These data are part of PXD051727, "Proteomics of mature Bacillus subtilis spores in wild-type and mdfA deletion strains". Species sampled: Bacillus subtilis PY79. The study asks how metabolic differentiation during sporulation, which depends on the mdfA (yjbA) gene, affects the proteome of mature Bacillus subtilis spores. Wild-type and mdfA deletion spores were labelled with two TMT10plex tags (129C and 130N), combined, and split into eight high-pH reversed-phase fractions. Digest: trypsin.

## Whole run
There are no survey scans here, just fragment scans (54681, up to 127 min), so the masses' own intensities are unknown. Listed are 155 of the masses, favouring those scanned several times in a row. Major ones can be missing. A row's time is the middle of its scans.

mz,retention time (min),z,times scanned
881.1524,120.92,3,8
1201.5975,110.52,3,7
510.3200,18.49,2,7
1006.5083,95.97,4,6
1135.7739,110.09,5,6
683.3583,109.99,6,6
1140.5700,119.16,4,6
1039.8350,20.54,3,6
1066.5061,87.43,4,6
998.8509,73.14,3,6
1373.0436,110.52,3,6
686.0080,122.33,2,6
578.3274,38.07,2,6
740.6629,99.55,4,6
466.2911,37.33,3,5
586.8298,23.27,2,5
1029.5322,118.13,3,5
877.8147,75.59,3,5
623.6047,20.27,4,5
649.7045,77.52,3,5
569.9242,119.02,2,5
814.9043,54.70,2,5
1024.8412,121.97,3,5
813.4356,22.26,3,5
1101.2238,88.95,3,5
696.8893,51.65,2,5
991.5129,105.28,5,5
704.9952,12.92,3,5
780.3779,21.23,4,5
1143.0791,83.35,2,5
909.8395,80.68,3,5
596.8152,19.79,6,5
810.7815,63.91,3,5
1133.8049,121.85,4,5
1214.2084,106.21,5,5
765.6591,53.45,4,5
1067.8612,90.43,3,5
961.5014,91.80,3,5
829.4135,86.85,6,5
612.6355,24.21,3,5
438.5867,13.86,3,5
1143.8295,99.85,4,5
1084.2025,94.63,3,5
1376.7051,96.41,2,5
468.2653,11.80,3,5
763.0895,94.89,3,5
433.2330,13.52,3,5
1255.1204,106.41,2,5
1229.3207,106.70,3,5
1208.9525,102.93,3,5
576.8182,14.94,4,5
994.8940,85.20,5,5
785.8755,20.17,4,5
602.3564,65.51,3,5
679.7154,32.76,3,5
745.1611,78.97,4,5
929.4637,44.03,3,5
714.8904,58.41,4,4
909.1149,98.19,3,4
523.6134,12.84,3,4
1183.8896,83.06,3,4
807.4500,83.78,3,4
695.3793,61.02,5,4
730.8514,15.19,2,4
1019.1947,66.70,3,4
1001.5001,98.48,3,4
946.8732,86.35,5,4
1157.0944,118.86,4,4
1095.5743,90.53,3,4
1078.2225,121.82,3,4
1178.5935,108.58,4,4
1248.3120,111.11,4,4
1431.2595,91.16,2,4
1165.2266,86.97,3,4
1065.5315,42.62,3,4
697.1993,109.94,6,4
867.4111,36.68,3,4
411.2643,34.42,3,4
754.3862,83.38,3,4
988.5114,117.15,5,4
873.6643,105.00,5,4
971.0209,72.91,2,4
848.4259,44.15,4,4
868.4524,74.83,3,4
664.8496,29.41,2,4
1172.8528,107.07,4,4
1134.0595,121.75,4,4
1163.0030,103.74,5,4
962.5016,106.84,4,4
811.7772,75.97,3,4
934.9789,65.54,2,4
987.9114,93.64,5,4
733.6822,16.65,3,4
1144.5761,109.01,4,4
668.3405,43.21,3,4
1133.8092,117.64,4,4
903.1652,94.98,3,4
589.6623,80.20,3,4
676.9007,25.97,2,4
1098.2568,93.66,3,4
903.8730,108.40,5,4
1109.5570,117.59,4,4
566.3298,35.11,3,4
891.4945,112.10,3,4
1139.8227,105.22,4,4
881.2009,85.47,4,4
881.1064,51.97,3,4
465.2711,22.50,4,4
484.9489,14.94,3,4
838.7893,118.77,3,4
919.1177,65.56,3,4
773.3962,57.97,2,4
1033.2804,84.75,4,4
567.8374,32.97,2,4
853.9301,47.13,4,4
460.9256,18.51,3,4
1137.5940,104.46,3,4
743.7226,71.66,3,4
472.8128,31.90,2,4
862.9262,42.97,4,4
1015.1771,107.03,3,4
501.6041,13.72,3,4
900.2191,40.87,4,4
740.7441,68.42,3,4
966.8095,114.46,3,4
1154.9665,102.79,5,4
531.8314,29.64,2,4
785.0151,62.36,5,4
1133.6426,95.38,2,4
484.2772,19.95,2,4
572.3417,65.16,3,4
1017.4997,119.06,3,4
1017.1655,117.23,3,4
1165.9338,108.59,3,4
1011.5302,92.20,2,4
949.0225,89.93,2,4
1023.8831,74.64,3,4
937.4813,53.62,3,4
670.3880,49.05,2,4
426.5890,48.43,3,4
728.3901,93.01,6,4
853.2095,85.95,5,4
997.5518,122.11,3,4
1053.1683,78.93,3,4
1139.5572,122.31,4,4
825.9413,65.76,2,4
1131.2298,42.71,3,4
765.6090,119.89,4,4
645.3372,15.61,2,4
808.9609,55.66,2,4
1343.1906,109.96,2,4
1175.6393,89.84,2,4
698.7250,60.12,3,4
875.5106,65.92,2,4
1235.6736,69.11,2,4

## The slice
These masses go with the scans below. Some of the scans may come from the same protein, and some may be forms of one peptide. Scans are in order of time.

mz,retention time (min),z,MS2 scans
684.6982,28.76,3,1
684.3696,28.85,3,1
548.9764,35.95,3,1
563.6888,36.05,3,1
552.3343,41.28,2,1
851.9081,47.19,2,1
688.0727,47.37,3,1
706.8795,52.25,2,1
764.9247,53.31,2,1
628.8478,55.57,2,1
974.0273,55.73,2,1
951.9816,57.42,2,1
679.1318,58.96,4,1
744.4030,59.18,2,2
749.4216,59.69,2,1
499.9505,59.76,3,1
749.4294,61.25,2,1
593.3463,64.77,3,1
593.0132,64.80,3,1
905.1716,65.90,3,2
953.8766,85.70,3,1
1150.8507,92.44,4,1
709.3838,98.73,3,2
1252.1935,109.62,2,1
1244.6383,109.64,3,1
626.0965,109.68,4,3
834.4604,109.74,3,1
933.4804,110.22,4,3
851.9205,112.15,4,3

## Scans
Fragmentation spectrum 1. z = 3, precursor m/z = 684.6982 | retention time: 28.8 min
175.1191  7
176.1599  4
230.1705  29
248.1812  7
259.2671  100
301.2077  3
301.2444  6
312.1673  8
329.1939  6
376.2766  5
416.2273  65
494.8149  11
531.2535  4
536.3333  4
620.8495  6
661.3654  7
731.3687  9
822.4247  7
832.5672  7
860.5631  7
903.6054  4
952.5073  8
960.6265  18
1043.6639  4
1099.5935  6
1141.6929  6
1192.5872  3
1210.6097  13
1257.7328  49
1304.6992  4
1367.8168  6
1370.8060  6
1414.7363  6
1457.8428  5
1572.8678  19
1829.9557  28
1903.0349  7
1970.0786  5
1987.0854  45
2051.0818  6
Ions assigned: 175.1191 -> y1+ | 329.1939 -> y3+ | 416.2273 -> y4+ | 531.2535 -> y5+ | 731.3687 -> y7+ | 860.5631 -> b4+ | 494.8149 -> b5++ | 661.3654 -> b8++ | 312.1673 -> y3-NH3+ | 1304.6992 -> b8-NH3+ | 1370.8060 -> b9-CH4SO+ | 1457.8428 -> b10-CH4SO+ | 1572.8678 -> b11-CH4SO+ | 301.2444 -> a1+ | 832.5672 -> a4+ | 230.1705 -> cleaved tag
First choice: [TMT6plex]-VK[TMT6plex]SSQM[Oxidation]ADLSN[Deamidated]SPGR
Confidence: 99%

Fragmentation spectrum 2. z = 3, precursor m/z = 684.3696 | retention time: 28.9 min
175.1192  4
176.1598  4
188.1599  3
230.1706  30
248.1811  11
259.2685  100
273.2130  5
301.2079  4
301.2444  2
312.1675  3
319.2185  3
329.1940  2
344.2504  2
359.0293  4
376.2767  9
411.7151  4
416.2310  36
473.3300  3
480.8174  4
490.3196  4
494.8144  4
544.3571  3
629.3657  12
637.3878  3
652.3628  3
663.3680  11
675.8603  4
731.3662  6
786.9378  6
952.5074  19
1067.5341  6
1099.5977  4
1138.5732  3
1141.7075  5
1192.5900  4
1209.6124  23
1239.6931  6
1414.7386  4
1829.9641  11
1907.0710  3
Against scan 1, the neutral mass is about 0.99 Da lighter. Recurring here: scan 1's b5++, y1+, y3+ and y4+.
Ions assigned: 175.1192 -> y1+ | 329.1940 -> y3+ | 416.2310 -> y4+ | 494.8144 -> b5++ | 312.1675 -> y3-NH3+ | 652.3628 -> b8-H2O++ | 301.2444 -> a1+ | 230.1706 -> cleaved tag
First choice: [TMT6plex]-VK[TMT6plex]SSQM[Oxidation]ADLSNSPGR
Confidence: 90%

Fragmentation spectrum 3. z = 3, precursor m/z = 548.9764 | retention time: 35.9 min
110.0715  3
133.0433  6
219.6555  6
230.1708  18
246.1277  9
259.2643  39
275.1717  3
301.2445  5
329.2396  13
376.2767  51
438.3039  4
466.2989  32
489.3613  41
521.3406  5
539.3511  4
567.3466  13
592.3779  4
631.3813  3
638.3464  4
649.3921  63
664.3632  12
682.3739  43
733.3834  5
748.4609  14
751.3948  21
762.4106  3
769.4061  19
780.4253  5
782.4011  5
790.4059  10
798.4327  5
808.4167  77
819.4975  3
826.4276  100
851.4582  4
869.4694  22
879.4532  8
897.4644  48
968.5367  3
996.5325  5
Ions assigned: 376.2767 -> y1+ | 489.3613 -> y2+ | 649.3921 -> y3+ | 748.4609 -> y4+ | 819.4975 -> y5+ | 329.2396 -> b1+ | 466.2989 -> b2+ | 567.3466 -> b3+ | 682.3739 -> b4+ | 769.4061 -> b5+ | 826.4276 -> b6+ | 897.4644 -> b7+ | 996.5325 -> b8+ | 631.3813 -> y3-H2O+ | 275.1717 -> b3-H2O++ | 664.3632 -> b4-H2O+ | 751.3948 -> b5-H2O+ | 808.4167 -> b6-H2O+ | 879.4532 -> b7-H2O+ | 301.2445 -> a1+ | 438.3039 -> a2+ | 539.3511 -> a3+ | 798.4327 -> a6+ | 869.4694 -> a7+ | 968.5367 -> a8+ | 110.0715 -> immonium H | 133.0433 -> immonium C(cam) | 230.1708 -> cleaved tag
First choice: [TMT6plex]-VHTDSGAVC[Carbamidomethyl]LK[TMT6plex]
Confidence: 99%

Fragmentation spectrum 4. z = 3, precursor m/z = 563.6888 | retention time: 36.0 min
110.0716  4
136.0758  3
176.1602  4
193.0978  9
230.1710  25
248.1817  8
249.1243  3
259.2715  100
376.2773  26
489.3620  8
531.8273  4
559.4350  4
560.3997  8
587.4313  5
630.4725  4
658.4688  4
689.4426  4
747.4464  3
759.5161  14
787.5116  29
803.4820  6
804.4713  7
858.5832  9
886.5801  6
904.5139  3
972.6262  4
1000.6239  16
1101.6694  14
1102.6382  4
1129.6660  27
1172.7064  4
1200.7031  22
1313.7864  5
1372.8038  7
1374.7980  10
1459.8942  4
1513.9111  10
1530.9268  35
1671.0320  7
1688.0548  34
Ions assigned: 376.2773 -> y1+ | 489.3620 -> y2+ | 560.3997 -> y3+ | 689.4426 -> y4+ | 803.4820 -> y5+ | 1102.6382 -> y8+ | 587.4313 -> b1+ | 658.4688 -> b2+ | 787.5116 -> b3+ | 886.5801 -> b4+ | 1000.6239 -> b5+ | 1129.6660 -> b6+ | 1200.7031 -> b7+ | 1313.7864 -> b8+ | 559.4350 -> a1+ | 630.4725 -> a2+ | 759.5161 -> a3+ | 858.5832 -> a4+ | 972.6262 -> a5+ | 1101.6694 -> a6+ | 1172.7064 -> a7+ | 230.1710 -> cleaved tag
First choice: [TMT6plex]-K[TMT6plex]AEVNEAIK[TMT6plex]
Confidence: 99%

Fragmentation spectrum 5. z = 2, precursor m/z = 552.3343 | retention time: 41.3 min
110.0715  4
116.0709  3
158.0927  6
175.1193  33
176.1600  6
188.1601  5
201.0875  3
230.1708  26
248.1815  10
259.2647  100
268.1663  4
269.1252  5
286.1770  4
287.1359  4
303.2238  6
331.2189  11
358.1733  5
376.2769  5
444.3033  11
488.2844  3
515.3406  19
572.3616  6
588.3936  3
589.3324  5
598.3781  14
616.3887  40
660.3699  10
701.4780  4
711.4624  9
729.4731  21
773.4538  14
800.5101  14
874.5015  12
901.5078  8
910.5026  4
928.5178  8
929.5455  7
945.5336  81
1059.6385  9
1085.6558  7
Ions assigned: 175.1193 -> y1+ | 488.2844 -> y4+ | 589.3324 -> y5+ | 660.3699 -> y6+ | 773.4538 -> y7+ | 331.2189 -> b1+ | 444.3033 -> b2+ | 515.3406 -> b3+ | 616.3887 -> b4+ | 729.4731 -> b5+ | 800.5101 -> b6+ | 929.5455 -> b7+ | 158.0927 -> y1-NH3+ | 287.1359 -> y2-NH3+ | 358.1733 -> y3-NH3+ | 598.3781 -> b4-H2O+ | 711.4624 -> b5-H2O+ | 303.2238 -> a1+ | 588.3936 -> a4+ | 701.4780 -> a5+ | 201.0875 -> AE internal | 268.1663 -> LAT-H2O internal | 286.1770 -> LAT internal | 230.1708 -> cleaved tag
First choice: [TMT6plex]-TLATLAER
Confidence: 99%

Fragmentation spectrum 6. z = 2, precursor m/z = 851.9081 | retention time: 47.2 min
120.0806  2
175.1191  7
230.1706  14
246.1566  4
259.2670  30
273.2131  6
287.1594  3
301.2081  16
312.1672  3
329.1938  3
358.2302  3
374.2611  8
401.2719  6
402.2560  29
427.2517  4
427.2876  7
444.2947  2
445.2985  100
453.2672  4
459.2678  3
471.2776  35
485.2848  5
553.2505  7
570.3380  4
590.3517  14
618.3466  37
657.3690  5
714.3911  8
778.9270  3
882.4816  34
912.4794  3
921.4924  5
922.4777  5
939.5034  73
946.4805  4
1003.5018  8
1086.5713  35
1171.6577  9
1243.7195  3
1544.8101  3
Ions assigned: 175.1191 -> y1+ | 246.1566 -> y2+ | 946.4805 -> y10+ | 1003.5018 -> y11+ | 301.2081 -> b1+ | 402.2560 -> b2+ | 553.2505 -> b3+ | 329.1938 -> y3-CH4SO+ | 485.2848 -> y5-CH4SO+ | 657.3690 -> y7-CH4SO+ | 714.3911 -> y8-CH4SO+ | 882.4816 -> y10-CH4SO+ | 939.5034 -> y11-CH4SO+ | 1086.5713 -> y12-CH4SO+ | 273.2131 -> a1+ | 374.2611 -> a2+ | 120.0806 -> immonium F | 230.1706 -> cleaved tag
First choice: [TMT6plex]-ATC[Trioxidation]FGPAGATGVM[Oxidation]AR
Confidence: 90%

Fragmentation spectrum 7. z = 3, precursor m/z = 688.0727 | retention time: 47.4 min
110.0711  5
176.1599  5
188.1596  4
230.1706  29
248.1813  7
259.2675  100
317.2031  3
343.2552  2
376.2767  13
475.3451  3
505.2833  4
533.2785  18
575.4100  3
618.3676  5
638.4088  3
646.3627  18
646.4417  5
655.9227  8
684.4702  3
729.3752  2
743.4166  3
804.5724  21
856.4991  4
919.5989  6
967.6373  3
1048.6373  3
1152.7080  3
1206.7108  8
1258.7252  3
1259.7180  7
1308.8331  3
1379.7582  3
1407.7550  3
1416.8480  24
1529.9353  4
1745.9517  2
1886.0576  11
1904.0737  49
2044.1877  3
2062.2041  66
Ions assigned: 376.2767 -> y1+ | 804.5724 -> y3+ | 919.5989 -> y4+ | 1048.6373 -> y5+ | 1206.7108 -> y7+ | 1416.8480 -> y9+ | 1529.9353 -> y10+ | 317.2031 -> b1+ | 533.2785 -> b3+ | 646.3627 -> b4+ | 743.4166 -> b5+ | 856.4991 -> b6+ | 505.2833 -> a3+ | 618.3676 -> a4+ | 2062.2041 -> precursor+ | 230.1706 -> cleaved tag
First choice: [TMT6plex]-SSELPLSAEDAK[TMT6plex]K[TMT6plex]
Confidence: 99%

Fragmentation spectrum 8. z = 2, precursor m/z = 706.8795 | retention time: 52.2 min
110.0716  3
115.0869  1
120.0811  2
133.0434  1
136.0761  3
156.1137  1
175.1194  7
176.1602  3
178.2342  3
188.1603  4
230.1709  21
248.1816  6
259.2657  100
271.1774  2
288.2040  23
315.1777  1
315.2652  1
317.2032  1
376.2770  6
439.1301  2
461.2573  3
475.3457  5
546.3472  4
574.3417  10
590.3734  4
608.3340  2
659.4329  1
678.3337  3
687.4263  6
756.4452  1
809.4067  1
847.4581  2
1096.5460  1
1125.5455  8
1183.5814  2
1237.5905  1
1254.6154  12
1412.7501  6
Ions assigned: 175.1194 -> y1+ | 288.2040 -> y2+ | 1096.5460 -> y9+ | 317.2032 -> b1+ | 461.2573 -> b3+ | 574.3417 -> b4+ | 687.4263 -> b5+ | 847.4581 -> b6+ | 1125.5455 -> b8+ | 271.1774 -> y2-NH3+ | 546.3472 -> a4+ | 659.4329 -> a5+ | 1412.7501 -> precursor+ | 439.1301 -> C[Carbamidomethyl]YD internal | 133.0434 -> immonium C(cam) | 136.0761 -> immonium Y | 230.1709 -> cleaved tag
First choice: [TMT6plex]-SSGLIC[Carbamidomethyl]YDIR
Confidence: 90%

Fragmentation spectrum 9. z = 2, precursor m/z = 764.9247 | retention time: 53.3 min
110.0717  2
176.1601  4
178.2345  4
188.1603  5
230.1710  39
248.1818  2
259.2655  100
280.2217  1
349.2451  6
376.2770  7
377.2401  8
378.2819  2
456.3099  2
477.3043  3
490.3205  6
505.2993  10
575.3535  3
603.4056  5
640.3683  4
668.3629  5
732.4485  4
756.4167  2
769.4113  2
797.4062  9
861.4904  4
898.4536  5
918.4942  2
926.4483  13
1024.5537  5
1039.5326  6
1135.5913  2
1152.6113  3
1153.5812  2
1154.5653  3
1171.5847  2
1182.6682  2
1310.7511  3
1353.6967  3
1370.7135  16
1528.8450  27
Ions assigned: 376.2770 -> y1+ | 490.3205 -> y2+ | 603.4056 -> y3+ | 732.4485 -> y4+ | 861.4904 -> y5+ | 1024.5537 -> y6+ | 1152.6113 -> y7+ | 377.2401 -> b1+ | 505.2993 -> b2+ | 668.3629 -> b3+ | 797.4062 -> b4+ | 926.4483 -> b5+ | 1039.5326 -> b6+ | 1153.5812 -> b7+ | 1135.5913 -> y7-NH3+ | 349.2451 -> a1+ | 477.3043 -> a2+ | 640.3683 -> a3+ | 769.4113 -> a4+ | 898.4536 -> a5+ | 756.4167 -> precursor-NH3++ | 1528.8450 -> precursor+ | 230.1710 -> cleaved tag
First choice: [TMT6plex]-FQYEELNK[TMT6plex]
Confidence: 99%

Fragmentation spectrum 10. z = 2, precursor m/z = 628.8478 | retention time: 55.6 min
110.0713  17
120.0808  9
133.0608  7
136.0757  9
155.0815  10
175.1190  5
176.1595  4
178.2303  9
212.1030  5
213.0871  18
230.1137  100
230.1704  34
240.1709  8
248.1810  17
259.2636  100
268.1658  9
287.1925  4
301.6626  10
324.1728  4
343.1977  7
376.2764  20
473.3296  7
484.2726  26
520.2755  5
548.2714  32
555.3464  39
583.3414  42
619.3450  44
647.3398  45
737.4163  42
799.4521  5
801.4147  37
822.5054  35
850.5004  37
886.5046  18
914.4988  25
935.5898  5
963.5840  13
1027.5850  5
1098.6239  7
Ions assigned: 133.0608 -> y1+ | 230.1137 -> y2+ | 343.1977 -> y3+ | 287.1925 -> b1+ | 548.2714 -> b3+ | 647.3398 -> b4+ | 801.4147 -> b6+ | 914.4988 -> b7+ | 1027.5850 -> b8+ | 212.1030 -> y2-H2O+ | 213.0871 -> y2-NH3+ | 484.2726 -> b3-CH4SO+ | 583.3414 -> b4-CH4SO+ | 737.4163 -> b6-CH4SO+ | 850.5004 -> b7-CH4SO+ | 963.5840 -> b8-CH4SO+ | 520.2755 -> a3+ | 619.3450 -> a4+ | 886.5046 -> a7+ | 268.1658 -> PGI internal | 230.1704 -> cleaved tag
First choice: [TMT6plex]-GM[Oxidation]NVPGILPN
Confidence: 99%

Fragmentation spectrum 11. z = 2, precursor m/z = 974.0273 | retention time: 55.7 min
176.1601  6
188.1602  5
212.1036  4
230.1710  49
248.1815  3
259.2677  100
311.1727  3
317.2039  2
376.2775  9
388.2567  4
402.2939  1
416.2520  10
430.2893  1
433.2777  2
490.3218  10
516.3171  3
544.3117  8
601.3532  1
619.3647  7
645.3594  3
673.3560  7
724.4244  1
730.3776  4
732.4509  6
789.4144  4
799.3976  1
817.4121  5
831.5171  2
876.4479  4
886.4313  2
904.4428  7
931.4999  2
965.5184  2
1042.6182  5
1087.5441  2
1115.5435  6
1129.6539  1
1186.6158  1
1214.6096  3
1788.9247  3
Ions assigned: 376.2775 -> y1+ | 490.3218 -> y2+ | 619.3647 -> y3+ | 732.4509 -> y4+ | 831.5171 -> y5+ | 1042.6182 -> y7+ | 1129.6539 -> y8+ | 416.2520 -> b1+ | 544.3117 -> b2+ | 673.3560 -> b3+ | 730.3776 -> b4+ | 817.4121 -> b5+ | 904.4428 -> b6+ | 1115.5435 -> b8+ | 1214.6096 -> b9+ | 601.3532 -> y3-H2O+ | 799.3976 -> b5-H2O+ | 886.4313 -> b6-H2O+ | 388.2567 -> a1+ | 516.3171 -> a2+ | 645.3594 -> a3+ | 789.4144 -> a5+ | 876.4479 -> a6+ | 1087.5441 -> a8+ | 1186.6158 -> a9+ | 311.1727 -> PNV internal | 230.1710 -> cleaved tag
First choice: [TMT6plex]-WQEGSSPNVLENK[TMT6plex] at M+1
Confidence: 99%

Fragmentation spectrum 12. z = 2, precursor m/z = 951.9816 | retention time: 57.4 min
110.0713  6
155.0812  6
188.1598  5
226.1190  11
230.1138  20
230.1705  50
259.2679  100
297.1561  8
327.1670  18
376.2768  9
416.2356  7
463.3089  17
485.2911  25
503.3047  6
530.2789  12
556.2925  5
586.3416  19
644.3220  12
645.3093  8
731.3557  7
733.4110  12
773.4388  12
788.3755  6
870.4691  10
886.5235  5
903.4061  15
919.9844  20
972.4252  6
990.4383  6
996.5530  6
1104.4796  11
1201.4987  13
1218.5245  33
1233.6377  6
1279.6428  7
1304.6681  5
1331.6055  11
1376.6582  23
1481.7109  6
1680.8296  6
Ions assigned: 230.1138 -> y2+ | 327.1670 -> y3+ | 586.3416 -> b4+ | 733.4110 -> b5+ | 870.4691 -> b6+ | 556.2925 -> b9-H2O++ | 110.0713 -> immonium H | 230.1705 -> cleaved tag
First choice: [TMT6plex]-GLADFHTASVGYQPPN
Confidence: 80%

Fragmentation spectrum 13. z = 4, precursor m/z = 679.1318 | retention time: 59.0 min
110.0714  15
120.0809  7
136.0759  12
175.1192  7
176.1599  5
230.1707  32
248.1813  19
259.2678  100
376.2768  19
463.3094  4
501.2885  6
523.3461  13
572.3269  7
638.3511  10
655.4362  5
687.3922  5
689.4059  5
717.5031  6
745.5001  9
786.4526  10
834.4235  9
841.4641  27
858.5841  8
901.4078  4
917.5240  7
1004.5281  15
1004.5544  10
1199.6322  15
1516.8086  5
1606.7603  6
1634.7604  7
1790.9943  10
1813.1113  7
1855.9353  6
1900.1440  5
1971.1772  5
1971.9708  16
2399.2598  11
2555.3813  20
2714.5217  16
Ions assigned: 175.1192 -> y1+ | 901.4078 -> y7+ | 1855.9353 -> y13+ | 745.5001 -> b3+ | 858.5841 -> b4+ | 1813.1113 -> b10+ | 1900.1440 -> b11+ | 1971.1772 -> b12+ | 717.5031 -> a3+ | 120.0809 -> immonium F | 136.0759 -> immonium Y | 230.1707 -> cleaved tag
First choice: [TMT6plex]-K[TMT6plex]SALPK[TMT6plex]EELESAFEYER
Confidence: 90%

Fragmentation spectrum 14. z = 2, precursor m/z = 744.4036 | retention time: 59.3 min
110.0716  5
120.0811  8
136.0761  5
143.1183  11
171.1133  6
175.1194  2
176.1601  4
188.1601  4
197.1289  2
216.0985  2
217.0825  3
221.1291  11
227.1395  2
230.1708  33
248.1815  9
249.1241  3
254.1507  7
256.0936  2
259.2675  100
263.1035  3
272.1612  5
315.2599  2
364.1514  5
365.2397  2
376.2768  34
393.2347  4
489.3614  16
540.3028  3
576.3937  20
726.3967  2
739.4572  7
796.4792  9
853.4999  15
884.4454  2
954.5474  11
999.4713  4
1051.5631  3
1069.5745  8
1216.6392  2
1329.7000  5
Ions assigned: 376.2768 -> y1+ | 489.3614 -> y2+ | 576.3937 -> y3+ | 739.4572 -> y4+ | 796.4792 -> y5+ | 853.4999 -> y6+ | 954.5474 -> y7+ | 1069.5745 -> y8+ | 1216.6392 -> y9+ | 171.1133 -> b2+ | 272.1612 -> b3+ | 1051.5631 -> y8-H2O+ | 254.1507 -> b3-H2O+ | 143.1183 -> a2+ | 216.0985 -> TGG internal | 217.0825 -> DT internal | 221.1291 -> TF-CO internal | 249.1241 -> TF internal | 263.1035 -> FD internal | 364.1514 -> TFD internal | 120.0811 -> immonium F | 136.0761 -> immonium Y | 230.1708 -> cleaved tag
First choice: GITFDTGGYSIK[TMT6plex]
Confidence: 99%

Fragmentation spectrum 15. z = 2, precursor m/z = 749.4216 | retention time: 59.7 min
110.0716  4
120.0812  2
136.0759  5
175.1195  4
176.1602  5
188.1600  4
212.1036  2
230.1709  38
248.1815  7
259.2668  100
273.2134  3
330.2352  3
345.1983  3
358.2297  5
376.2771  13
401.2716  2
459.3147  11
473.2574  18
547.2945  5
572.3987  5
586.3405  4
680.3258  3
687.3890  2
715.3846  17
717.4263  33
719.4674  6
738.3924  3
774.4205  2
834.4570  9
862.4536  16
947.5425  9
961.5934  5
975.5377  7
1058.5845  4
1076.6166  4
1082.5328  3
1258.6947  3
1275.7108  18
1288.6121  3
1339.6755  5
Ions assigned: 376.2771 -> y1+ | 358.2297 -> b1+ | 473.2574 -> b2+ | 586.3405 -> b3+ | 715.3846 -> b4+ | 862.4536 -> b5+ | 975.5377 -> b6+ | 459.3147 -> y2-CH4SO+ | 572.3987 -> y3-CH4SO+ | 719.4674 -> y4-CH4SO+ | 961.5934 -> y6-CH4SO+ | 1076.6166 -> y7-CH4SO+ | 330.2352 -> a1+ | 687.3890 -> a4+ | 834.4570 -> a5+ | 947.5425 -> a6+ | 717.4263 -> precursor-CH4SO++ | 120.0812 -> immonium F | 230.1709 -> cleaved tag
First choice: [TMT6plex]-QDLEFIM[Oxidation]K[TMT6plex]
Confidence: 99%

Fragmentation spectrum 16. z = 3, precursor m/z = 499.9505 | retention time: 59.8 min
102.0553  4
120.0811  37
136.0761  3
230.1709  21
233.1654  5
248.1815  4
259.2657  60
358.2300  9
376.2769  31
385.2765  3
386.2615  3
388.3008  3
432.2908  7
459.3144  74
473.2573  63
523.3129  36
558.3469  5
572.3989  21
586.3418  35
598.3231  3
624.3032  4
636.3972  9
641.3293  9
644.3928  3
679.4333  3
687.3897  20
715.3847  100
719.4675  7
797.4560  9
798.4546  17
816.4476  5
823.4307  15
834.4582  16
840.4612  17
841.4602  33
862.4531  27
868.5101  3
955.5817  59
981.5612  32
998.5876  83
Same neutral mass as scan 15, at another charge and at about the same time. Shared peaks include that scan's b1+, b2+, b3+, b4+, b5+ and y1+.
Ions assigned: 376.2769 -> y1+ | 523.3129 -> y2+ | 636.3972 -> y3+ | 358.2300 -> b1+ | 473.2573 -> b2+ | 586.3418 -> b3+ | 715.3847 -> b4+ | 862.4531 -> b5+ | 459.3144 -> y2-CH4SO+ | 572.3989 -> y3-CH4SO+ | 719.4675 -> y4-CH4SO+ | 558.3469 -> a3+ | 687.3897 -> a4+ | 834.4582 -> a5+ | 102.0553 -> immonium E | 120.0811 -> immonium F | 230.1709 -> cleaved tag
First choice: [TMT6plex]-QDLEFIM[Oxidation]K[TMT6plex]
Confidence: 99%

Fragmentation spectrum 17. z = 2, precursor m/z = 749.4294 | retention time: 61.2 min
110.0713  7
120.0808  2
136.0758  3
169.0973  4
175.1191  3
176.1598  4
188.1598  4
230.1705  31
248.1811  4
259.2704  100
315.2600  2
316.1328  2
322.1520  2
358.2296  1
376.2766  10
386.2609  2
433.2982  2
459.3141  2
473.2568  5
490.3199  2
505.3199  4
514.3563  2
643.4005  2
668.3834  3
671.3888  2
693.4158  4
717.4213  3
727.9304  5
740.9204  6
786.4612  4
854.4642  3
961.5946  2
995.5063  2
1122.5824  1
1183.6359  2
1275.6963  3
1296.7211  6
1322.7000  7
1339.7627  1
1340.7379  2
Ions assigned: 376.2766 -> y1+ | 358.2296 -> b1+ | 473.2568 -> b2+ | 1122.5824 -> b7+ | 459.3141 -> y2-CH4SO+ | 961.5946 -> y6-CH4SO+ | 717.4213 -> precursor-CH4SO++ | 740.9204 -> precursor-NH3++ | 120.0808 -> immonium F | 230.1705 -> cleaved tag
First choice: [TMT6plex]-QDLEFIM[Oxidation]K[TMT6plex]
Confidence: 45%

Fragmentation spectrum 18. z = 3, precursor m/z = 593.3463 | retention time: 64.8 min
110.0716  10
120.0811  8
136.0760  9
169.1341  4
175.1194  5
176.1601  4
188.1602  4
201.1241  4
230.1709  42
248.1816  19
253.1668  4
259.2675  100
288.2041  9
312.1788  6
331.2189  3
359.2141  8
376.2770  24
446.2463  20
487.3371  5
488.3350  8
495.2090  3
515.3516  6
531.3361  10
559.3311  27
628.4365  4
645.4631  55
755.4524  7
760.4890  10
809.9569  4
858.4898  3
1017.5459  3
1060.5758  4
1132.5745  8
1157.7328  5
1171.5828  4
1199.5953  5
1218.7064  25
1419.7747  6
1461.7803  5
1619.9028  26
Ions assigned: 376.2770 -> y1+ | 645.4631 -> y3+ | 760.4890 -> y4+ | 1218.7064 -> y8+ | 359.2141 -> b1+ | 446.2463 -> b2+ | 559.3311 -> b3+ | 755.4524 -> b5+ | 1017.5459 -> b7+ | 1132.5745 -> b8+ | 515.3516 -> y2-NH3+ | 628.4365 -> y3-NH3+ | 858.4898 -> y5-NH3+ | 331.2189 -> a1+ | 531.3361 -> a3+ | 201.1241 -> SI internal | 120.0811 -> immonium F | 230.1709 -> cleaved tag
First choice: [TMT6plex]-ESIPVFDDIRK[TMT6plex] at M+1
Confidence: 99%

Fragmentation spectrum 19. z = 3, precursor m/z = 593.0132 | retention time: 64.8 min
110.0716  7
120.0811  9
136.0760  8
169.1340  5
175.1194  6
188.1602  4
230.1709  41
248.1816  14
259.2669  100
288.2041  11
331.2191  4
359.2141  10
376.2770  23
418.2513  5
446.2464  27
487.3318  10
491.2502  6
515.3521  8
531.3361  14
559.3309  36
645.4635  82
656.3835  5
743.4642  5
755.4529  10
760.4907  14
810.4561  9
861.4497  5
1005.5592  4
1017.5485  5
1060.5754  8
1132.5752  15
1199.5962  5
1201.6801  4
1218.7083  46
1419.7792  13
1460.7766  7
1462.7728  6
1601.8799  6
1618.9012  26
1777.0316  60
Ions assigned: 376.2770 -> y1+ | 645.4635 -> y3+ | 760.4907 -> y4+ | 1218.7083 -> y8+ | 359.2141 -> b1+ | 446.2464 -> b2+ | 559.3309 -> b3+ | 656.3835 -> b4+ | 755.4529 -> b5+ | 1017.5485 -> b7+ | 1132.5752 -> b8+ | 515.3521 -> y2-NH3+ | 743.4642 -> y4-NH3+ | 1005.5592 -> y6-NH3+ | 1201.6801 -> y8-NH3+ | 331.2191 -> a1+ | 418.2513 -> a2+ | 531.3361 -> a3+ | 1777.0316 -> precursor+ | 120.0811 -> immonium F | 230.1709 -> cleaved tag
First choice: [TMT6plex]-ESIPVFDDIRK[TMT6plex]
Confidence: 99%

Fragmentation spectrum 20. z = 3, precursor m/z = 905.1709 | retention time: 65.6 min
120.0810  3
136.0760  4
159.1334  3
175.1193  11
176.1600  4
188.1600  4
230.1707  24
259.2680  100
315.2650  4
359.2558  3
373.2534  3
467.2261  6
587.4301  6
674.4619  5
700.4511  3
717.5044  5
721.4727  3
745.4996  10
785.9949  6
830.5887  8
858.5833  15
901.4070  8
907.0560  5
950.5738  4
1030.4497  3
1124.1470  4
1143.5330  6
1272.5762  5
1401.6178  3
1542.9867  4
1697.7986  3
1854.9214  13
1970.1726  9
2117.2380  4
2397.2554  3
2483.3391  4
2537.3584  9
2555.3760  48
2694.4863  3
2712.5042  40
Same neutral mass as scan 13, at another charge, but 7 min later. The peaks in common include that scan's b3+, b4+, y1+ and y7+.
Ions assigned: 175.1193 -> y1+ | 467.2261 -> y3+ | 901.4070 -> y7+ | 1030.4497 -> y8+ | 1143.5330 -> y9+ | 1272.5762 -> y10+ | 1401.6178 -> y11+ | 587.4301 -> b1+ | 674.4619 -> b2+ | 745.4996 -> b3+ | 373.2534 -> b3++ | 858.5833 -> b4+ | 721.4727 -> b7++ | 785.9949 -> b8++ | 907.0560 -> b10++ | 950.5738 -> b11++ | 1124.1470 -> b14++ | 717.5044 -> a3+ | 830.5887 -> a4+ | 120.0810 -> immonium F | 136.0760 -> immonium Y | 230.1707 -> cleaved tag
First choice: [TMT6plex]-K[TMT6plex]SALPK[TMT6plex]EELESAFEYER
Confidence: 99%

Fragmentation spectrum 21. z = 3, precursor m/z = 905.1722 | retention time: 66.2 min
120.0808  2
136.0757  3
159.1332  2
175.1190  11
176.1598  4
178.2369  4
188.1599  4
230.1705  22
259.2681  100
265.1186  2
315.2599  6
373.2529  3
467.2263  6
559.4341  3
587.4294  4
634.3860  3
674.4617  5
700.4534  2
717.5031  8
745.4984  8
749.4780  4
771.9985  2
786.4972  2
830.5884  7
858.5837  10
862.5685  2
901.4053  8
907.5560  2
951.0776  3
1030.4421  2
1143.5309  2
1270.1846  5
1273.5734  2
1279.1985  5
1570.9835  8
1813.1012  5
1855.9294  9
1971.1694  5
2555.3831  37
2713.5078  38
Same neutral mass as scan 13, in a different charge state, but 7 min later. Recurring here: that scan's b3+, b4+, b10+, b12+, y1+, y7+ and y13+.
Ions assigned: 175.1190 -> y1+ | 467.2263 -> y3+ | 901.4053 -> y7+ | 1030.4421 -> y8+ | 1143.5309 -> y9+ | 1855.9294 -> y13+ | 587.4294 -> b1+ | 674.4617 -> b2+ | 745.4984 -> b3+ | 373.2529 -> b3++ | 858.5837 -> b4+ | 1570.9835 -> b8+ | 1813.1012 -> b10+ | 1971.1694 -> b12+ | 559.4341 -> a1+ | 717.5031 -> a3+ | 830.5884 -> a4+ | 2713.5078 -> precursor+ | 120.0808 -> immonium F | 136.0757 -> immonium Y | 230.1705 -> cleaved tag
First choice: [TMT6plex]-K[TMT6plex]SALPK[TMT6plex]EELESAFEYER
Confidence: 99%

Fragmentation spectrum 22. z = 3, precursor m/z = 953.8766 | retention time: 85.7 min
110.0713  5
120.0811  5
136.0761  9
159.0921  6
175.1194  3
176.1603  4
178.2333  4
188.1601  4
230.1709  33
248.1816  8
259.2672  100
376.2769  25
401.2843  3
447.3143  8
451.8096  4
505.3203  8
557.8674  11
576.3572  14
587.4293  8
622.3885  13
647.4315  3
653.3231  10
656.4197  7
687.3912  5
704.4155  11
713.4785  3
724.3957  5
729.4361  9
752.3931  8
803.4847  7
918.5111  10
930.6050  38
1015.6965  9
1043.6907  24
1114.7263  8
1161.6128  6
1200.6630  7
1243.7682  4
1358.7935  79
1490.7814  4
Ions assigned: 376.2769 -> y1+ | 505.3203 -> y2+ | 576.3572 -> y3+ | 704.4155 -> y4+ | 803.4847 -> y5+ | 918.5111 -> y6+ | 1161.6128 -> y8+ | 587.4293 -> b1+ | 401.2843 -> b3++ | 930.6050 -> b4+ | 1043.6907 -> b5+ | 1114.7263 -> b6+ | 557.8674 -> b6++ | 1243.7682 -> b7+ | 622.3885 -> b7++ | 1358.7935 -> b8+ | 729.4361 -> b9++ | 687.3912 -> y4-NH3+ | 1015.6965 -> a5+ | 159.0921 -> immonium W | 230.1709 -> cleaved tag
First choice: [TMT6plex]-K[TMT6plex]LTELAEN[Deamidated]VLQGWDVQAEK[TMT6plex]
Confidence: 98%

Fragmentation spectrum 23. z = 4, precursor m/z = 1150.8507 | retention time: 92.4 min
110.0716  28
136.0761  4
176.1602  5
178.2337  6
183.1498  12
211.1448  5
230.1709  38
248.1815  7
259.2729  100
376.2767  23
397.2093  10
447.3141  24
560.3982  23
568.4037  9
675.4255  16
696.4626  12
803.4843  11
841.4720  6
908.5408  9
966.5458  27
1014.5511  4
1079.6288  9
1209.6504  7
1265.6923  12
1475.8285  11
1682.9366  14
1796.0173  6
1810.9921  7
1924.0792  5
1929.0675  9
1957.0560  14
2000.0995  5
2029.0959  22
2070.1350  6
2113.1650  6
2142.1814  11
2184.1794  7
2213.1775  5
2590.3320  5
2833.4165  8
Ions assigned: no ion series assigned
First choice: no confident match

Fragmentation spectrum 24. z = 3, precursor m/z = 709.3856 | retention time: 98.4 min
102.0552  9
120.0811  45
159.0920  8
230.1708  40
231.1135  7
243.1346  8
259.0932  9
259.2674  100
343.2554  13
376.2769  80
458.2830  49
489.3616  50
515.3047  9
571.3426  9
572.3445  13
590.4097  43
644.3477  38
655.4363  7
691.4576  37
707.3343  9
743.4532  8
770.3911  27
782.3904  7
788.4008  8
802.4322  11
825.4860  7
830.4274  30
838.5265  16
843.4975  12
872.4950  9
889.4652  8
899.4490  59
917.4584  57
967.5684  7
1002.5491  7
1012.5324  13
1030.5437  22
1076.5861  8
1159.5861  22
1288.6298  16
Ions assigned: 376.2769 -> y1+ | 489.3616 -> y2+ | 590.4097 -> y3+ | 691.4576 -> y4+ | 838.5265 -> y5+ | 967.5684 -> y6+ | 343.2554 -> b1+ | 458.2830 -> b2+ | 515.3047 -> b3+ | 644.3477 -> b4+ | 830.4274 -> b5+ | 917.4584 -> b6+ | 1030.5437 -> b7+ | 1159.5861 -> b8+ | 1288.6298 -> b9+ | 899.4490 -> b6-H2O+ | 1012.5324 -> b7-H2O+ | 802.4322 -> a5+ | 889.4652 -> a6+ | 1002.5491 -> a7+ | 243.1346 -> LE internal | 259.0932 -> EE internal | 102.0552 -> immonium E | 120.0811 -> immonium F | 159.0920 -> immonium W | 230.1708 -> cleaved tag
First choice: [TMT6plex]-LN[Deamidated]GEWSLEEFTTLK[TMT6plex]
Confidence: 99%

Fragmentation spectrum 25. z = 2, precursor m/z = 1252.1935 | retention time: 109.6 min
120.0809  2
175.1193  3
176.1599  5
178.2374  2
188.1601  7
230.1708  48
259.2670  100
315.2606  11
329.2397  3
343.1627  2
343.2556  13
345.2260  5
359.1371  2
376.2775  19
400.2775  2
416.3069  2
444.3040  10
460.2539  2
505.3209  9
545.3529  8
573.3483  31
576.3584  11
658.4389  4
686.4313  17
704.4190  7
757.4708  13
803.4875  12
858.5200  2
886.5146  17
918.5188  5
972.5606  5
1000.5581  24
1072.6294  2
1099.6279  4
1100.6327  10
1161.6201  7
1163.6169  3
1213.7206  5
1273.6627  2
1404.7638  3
Ions assigned: 376.2775 -> y1+ | 505.3209 -> y2+ | 576.3584 -> y3+ | 704.4190 -> y4+ | 803.4875 -> y5+ | 918.5188 -> y6+ | 1161.6201 -> y8+ | 343.2556 -> b1+ | 444.3040 -> b2+ | 573.3483 -> b3+ | 686.4313 -> b4+ | 757.4708 -> b5+ | 886.5146 -> b6+ | 1000.5581 -> b7+ | 1099.6279 -> b8+ | 315.2606 -> a1+ | 416.3069 -> a2+ | 545.3529 -> a3+ | 658.4389 -> a4+ | 858.5200 -> a6+ | 972.5606 -> a7+ | 343.1627 -> ENV internal | 359.1371 -> GWD internal | 230.1708 -> cleaved tag | 1100.6327 -> b8+ isotope
First choice: [TMT6plex]-LTELAENVLQGWDVQAEK[TMT6plex] at M+2
Confidence: 98%

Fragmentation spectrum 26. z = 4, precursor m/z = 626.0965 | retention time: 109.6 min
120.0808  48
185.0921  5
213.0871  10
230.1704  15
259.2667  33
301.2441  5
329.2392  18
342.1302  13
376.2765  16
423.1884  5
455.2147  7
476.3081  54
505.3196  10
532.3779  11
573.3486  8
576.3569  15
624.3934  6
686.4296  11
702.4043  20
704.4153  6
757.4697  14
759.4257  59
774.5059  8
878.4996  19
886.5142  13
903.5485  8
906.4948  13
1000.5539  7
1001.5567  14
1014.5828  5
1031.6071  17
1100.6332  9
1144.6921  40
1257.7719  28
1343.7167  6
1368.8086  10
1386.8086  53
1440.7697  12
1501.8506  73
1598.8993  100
Compared with scan 22, the neutral mass is about 358.25 Da lighter. Recurring here: scan 22's y1+, y2+, y3+ and y4+. Shifted by that mass: scan 22's b8+ to 1000.5539 (b7+ here).
Ions assigned: 376.2765 -> y1+ | 505.3196 -> y2+ | 576.3569 -> y3+ | 704.4153 -> y4+ | 573.3486 -> b3+ | 686.4296 -> b4+ | 757.4697 -> b5+ | 886.5142 -> b6+ | 1000.5539 -> b7+ | 230.1704 -> cleaved tag
First choice: [TMT6plex]-LTELAENVLQGWDVQAEK[TMT6plex]
Confidence: 99%
Further peaks fit a co-eluting peptide: [TMT6plex]-VFPEGFPDELLQELEK[TMT6plex]R, 4+, precursor 626.85. Ions: 476.3081 -> b2+ | 532.3779 -> y2+ | 702.4043 -> b4+ | 759.4257 -> b5+ | 774.5059 -> y4+ | 903.5485 -> y5+ | 906.4948 -> b6+ | 1031.6071 -> y6+ | 1144.6921 -> y7+ | 1257.7719 -> y8+ | 1501.8506 -> y10+ | 1598.8993 -> y11+

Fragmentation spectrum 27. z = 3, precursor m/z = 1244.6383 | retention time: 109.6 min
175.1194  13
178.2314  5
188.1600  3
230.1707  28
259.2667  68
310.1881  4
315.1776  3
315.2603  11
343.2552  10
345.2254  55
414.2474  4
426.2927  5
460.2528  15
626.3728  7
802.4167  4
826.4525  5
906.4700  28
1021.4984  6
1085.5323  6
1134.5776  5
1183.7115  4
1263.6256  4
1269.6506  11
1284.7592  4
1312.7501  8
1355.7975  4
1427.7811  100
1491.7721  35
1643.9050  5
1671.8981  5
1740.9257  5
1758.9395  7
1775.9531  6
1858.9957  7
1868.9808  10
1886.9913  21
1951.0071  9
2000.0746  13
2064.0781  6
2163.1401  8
Ions assigned: 175.1194 -> y1+ | 345.2254 -> y3+ | 460.2528 -> y4+ | 906.4700 -> y8+ | 1021.4984 -> y9+ | 1134.5776 -> y10+ | 1263.6256 -> y11+ | 343.2552 -> b1+ | 1491.7721 -> b9+ | 1951.0071 -> b13+ | 2064.0781 -> b14+ | 426.2927 -> b2-CH4SO+ | 626.3728 -> b4-CH4SO+ | 826.4525 -> b6-CH4SO+ | 1183.7115 -> b7-CH4SO+ | 1312.7501 -> b8-CH4SO+ | 1427.7811 -> b9-CH4SO+ | 1671.8981 -> b11-CH4SO+ | 1758.9395 -> b12-CH4SO+ | 1886.9913 -> b13-CH4SO+ | 2000.0746 -> b14-CH4SO+ | 2163.1401 -> b15-CH4SO+ | 315.2603 -> a1+ | 230.1707 -> cleaved tag
First choice: [TMT6plex]-LM[Oxidation]AEAEK[TMT6plex]EDPFSQLYLQEIDGFIEDGLR at M+1
Confidence: 90%

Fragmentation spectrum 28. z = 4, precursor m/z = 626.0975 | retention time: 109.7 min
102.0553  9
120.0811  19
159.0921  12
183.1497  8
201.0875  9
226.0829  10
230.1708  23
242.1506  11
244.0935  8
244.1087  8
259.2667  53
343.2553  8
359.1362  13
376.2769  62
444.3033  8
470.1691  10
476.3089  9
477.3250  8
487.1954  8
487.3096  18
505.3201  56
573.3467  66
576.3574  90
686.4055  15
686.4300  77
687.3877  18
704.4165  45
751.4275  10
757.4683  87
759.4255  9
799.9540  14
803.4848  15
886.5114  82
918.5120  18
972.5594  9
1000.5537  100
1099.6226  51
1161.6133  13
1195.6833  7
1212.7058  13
The same precursor as scan 26 and at about the same time. Shared peaks include scan 26's b4+, b5+, b6+, b7+, y1+, y2+, y3+ and y4+.
Ions assigned: 376.2769 -> y1+ | 505.3201 -> y2+ | 576.3574 -> y3+ | 704.4165 -> y4+ | 803.4848 -> y5+ | 918.5120 -> y6+ | 1161.6133 -> y8+ | 343.2553 -> b1+ | 444.3033 -> b2+ | 573.3467 -> b3+ | 686.4300 -> b4+ | 757.4683 -> b5+ | 886.5114 -> b6+ | 1000.5537 -> b7+ | 1099.6226 -> b8+ | 1212.7058 -> b9+ | 487.3096 -> y2-H2O+ | 686.4055 -> y4-H2O+ | 687.3877 -> y4-NH3+ | 1195.6833 -> b9-NH3+ | 972.5594 -> a7+ | 201.0875 -> AE internal | 226.0829 -> EN-H2O internal | 242.1506 -> LQ internal | 244.0935 -> EN internal | 244.1087 -> GW internal | 359.1362 -> GWD internal | 487.1954 -> QGWD internal | 102.0553 -> immonium E | 159.0921 -> immonium W | 230.1708 -> cleaved tag
First choice: [TMT6plex]-LTELAENVLQGWDVQAEK[TMT6plex]
Confidence: 99%

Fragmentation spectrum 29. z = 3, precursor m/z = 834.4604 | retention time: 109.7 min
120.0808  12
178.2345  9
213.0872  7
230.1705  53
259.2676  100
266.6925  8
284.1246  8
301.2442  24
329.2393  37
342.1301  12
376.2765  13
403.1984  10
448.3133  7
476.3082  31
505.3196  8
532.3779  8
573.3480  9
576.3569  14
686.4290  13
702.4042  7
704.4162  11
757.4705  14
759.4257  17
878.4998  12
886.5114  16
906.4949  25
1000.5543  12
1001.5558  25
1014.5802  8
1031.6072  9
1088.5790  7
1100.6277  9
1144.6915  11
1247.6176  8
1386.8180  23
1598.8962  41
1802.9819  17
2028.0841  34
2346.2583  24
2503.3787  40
Same neutral mass as scan 28, at another charge and at about the same time. The peaks in common include that scan's b4+, b5+, b6+, b7+, y1+, y2+, y3+ and y4+.
Ions assigned: 376.2765 -> y1+ | 505.3196 -> y2+ | 576.3569 -> y3+ | 704.4162 -> y4+ | 573.3480 -> b3+ | 686.4290 -> b4+ | 757.4705 -> b5+ | 886.5114 -> b6+ | 1000.5543 -> b7+ | 230.1705 -> cleaved tag
First choice: [TMT6plex]-LTELAENVLQGWDVQAEK[TMT6plex]
Confidence: 90%

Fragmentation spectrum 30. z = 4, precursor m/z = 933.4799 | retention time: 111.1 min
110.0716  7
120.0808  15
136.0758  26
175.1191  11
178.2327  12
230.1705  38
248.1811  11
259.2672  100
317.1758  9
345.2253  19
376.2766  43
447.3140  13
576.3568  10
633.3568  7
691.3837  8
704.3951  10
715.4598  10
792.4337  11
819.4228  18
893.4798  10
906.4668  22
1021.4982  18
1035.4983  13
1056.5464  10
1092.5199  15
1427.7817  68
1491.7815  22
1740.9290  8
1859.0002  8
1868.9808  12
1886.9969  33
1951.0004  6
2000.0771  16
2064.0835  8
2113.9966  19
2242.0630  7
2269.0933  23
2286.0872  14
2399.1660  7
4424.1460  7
Ions assigned: 175.1191 -> y1+ | 345.2253 -> y3+ | 906.4668 -> y8+ | 1021.4982 -> y9+ | 1491.7815 -> b9+ | 1951.0004 -> b13+ | 2064.0835 -> b14+ | 1427.7817 -> b9-CH4SO+ | 1886.9969 -> b13-CH4SO+ | 2000.0771 -> b14-CH4SO+ | 120.0808 -> immonium F | 136.0758 -> immonium Y | 230.1705 -> cleaved tag
First choice: [TMT6plex]-LM[Oxidation]AEAEK[TMT6plex]EDPFSQLYLQEIDGFIEDGLR
Confidence: 90%

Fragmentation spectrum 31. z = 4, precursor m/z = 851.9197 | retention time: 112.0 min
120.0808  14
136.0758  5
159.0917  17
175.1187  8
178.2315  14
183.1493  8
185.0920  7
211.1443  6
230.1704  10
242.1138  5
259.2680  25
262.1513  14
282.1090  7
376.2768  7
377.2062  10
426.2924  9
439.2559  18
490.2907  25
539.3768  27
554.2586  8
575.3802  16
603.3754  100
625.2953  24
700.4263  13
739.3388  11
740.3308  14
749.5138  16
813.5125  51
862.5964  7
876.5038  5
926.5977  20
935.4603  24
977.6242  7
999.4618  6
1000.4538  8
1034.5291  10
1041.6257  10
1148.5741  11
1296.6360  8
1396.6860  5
Ions assigned: 175.1187 -> y1+ | 262.1513 -> y2+ | 554.2586 -> y4+ | 625.2953 -> y5+ | 739.3388 -> y6+ | 999.4618 -> y8+ | 377.2062 -> b1+ | 490.2907 -> b2+ | 603.3754 -> b3+ | 700.4263 -> b4+ | 813.5125 -> b5+ | 926.5977 -> b6+ | 1041.6257 -> b7+ | 935.4603 -> y8-CH4SO+ | 1034.5291 -> y9-CH4SO+ | 1148.5741 -> y10-CH4SO+ | 1396.6860 -> y12-CH4SO+ | 426.2924 -> b2-CH4SO+ | 539.3768 -> b3-CH4SO+ | 749.5138 -> b5-CH4SO+ | 862.5964 -> b6-CH4SO+ | 977.6242 -> b7-CH4SO+ | 575.3802 -> a3+ | 183.1493 -> IP-CO internal | 211.1443 -> IP internal | 439.2559 -> PLLD internal | 120.0808 -> immonium F | 136.0758 -> immonium Y | 159.0917 -> immonium W | 230.1704 -> cleaved tag
First choice: [TMT6plex]-M[Oxidation]IIPLLDTTGVWDDETFNVM[Oxidation]LNAYESR
Confidence: 99%

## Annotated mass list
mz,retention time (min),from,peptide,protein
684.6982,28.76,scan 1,[TMT6plex]-VK[TMT6plex]SSQM[Oxidation]ADLSN[Deamidated]SPGR,pepA
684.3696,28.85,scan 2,[TMT6plex]-VK[TMT6plex]SSQM[Oxidation]ADLSNSPGR,pepA
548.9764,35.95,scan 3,[TMT6plex]-VHTDSGAVC[Carbamidomethyl]LK[TMT6plex],cotI
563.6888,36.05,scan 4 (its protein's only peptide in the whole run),[TMT6plex]-K[TMT6plex]AEVNEAIK[TMT6plex],ykzP (rests on one peptide)
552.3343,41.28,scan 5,[TMT6plex]-TLATLAER,pepA
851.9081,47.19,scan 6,[TMT6plex]-ATC[Trioxidation]FGPAGATGVM[Oxidation]AR,pepA
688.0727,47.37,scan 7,[TMT6plex]-SSELPLSAEDAK[TMT6plex]K[TMT6plex],cotI
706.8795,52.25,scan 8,[TMT6plex]-SSGLIC[Carbamidomethyl]YDIR,mtnU
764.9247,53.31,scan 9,[TMT6plex]-FQYEELNK[TMT6plex],yfmT
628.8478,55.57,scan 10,[TMT6plex]-GM[Oxidation]NVPGILPN,cotI
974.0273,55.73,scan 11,[TMT6plex]-WQEGSSPNVLENK[TMT6plex] at M+1,yfmT
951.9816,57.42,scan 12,[TMT6plex]-GLADFHTASVGYQPPN (uncertain),"cotI, if the peptide is right"
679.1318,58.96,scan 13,[TMT6plex]-K[TMT6plex]SALPK[TMT6plex]EELESAFEYER,cotI
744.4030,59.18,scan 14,GITFDTGGYSIK[TMT6plex],pepA
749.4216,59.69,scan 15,[TMT6plex]-QDLEFIM[Oxidation]K[TMT6plex],cotI
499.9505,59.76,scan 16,[TMT6plex]-QDLEFIM[Oxidation]K[TMT6plex],cotI
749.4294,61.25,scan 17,[TMT6plex]-QDLEFIM[Oxidation]K[TMT6plex] (only a guess),"cotI, if the peptide is right"
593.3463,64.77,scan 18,[TMT6plex]-ESIPVFDDIRK[TMT6plex] at M+1,mtnU
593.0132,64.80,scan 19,[TMT6plex]-ESIPVFDDIRK[TMT6plex],mtnU
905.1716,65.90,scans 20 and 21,[TMT6plex]-K[TMT6plex]SALPK[TMT6plex]EELESAFEYER,cotI
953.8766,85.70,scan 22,[TMT6plex]-K[TMT6plex]LTELAEN[Deamidated]VLQGWDVQAEK[TMT6plex],cotI
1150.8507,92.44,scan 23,not assigned,-
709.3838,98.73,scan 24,[TMT6plex]-LN[Deamidated]GEWSLEEFTTLK[TMT6plex],yfmT
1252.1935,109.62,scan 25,[TMT6plex]-LTELAENVLQGWDVQAEK[TMT6plex] at M+2,cotI
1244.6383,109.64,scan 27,[TMT6plex]-LM[Oxidation]AEAEK[TMT6plex]EDPFSQLYLQEIDGFIEDGLR at M+1,cotI
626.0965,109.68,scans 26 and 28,[TMT6plex]-LTELAENVLQGWDVQAEK[TMT6plex],cotI
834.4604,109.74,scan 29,[TMT6plex]-LTELAENVLQGWDVQAEK[TMT6plex],cotI
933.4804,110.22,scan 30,[TMT6plex]-LM[Oxidation]AEAEK[TMT6plex]EDPFSQLYLQEIDGFIEDGLR,cotI
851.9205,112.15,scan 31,[TMT6plex]-M[Oxidation]IIPLLDTTGVWDDETFNVM[Oxidation]LNAYESR,cotI

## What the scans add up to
- Scans 1, 2, 5, 6 and 14: 4 peptides of Probable cytosol aminopeptidase (pepA, O32106). These scans cover residues 262-273, 421-435 and 469-491 of its 500 residues.
- Scans 3, 7, 10, 13, 15, 16, 20, 21, 22, 25, 26, 27, 28, 29, 30 and 31: 9 peptides of Spore coat protein I (cotI, O34656). These scans cover residues 17-47, 62-72, 95-104, 135-142, 185-212, 273-299 and 331-347 of its 357 residues. Scans 12 and 17 may belong here too.
- Scans 8, 18 and 19: 2 peptides of 2-oxoglutaramate amidase (mtnU, O31664). These scans cover residues 140-149 and 246-256 of its 259 residues.
- Scans 9, 11 and 24: 3 peptides of Benzaldehyde dehydrogenase YfmT (yfmT, O06478). These scans cover residues 2-9, 16-28 and 459-472 of its 485 residues.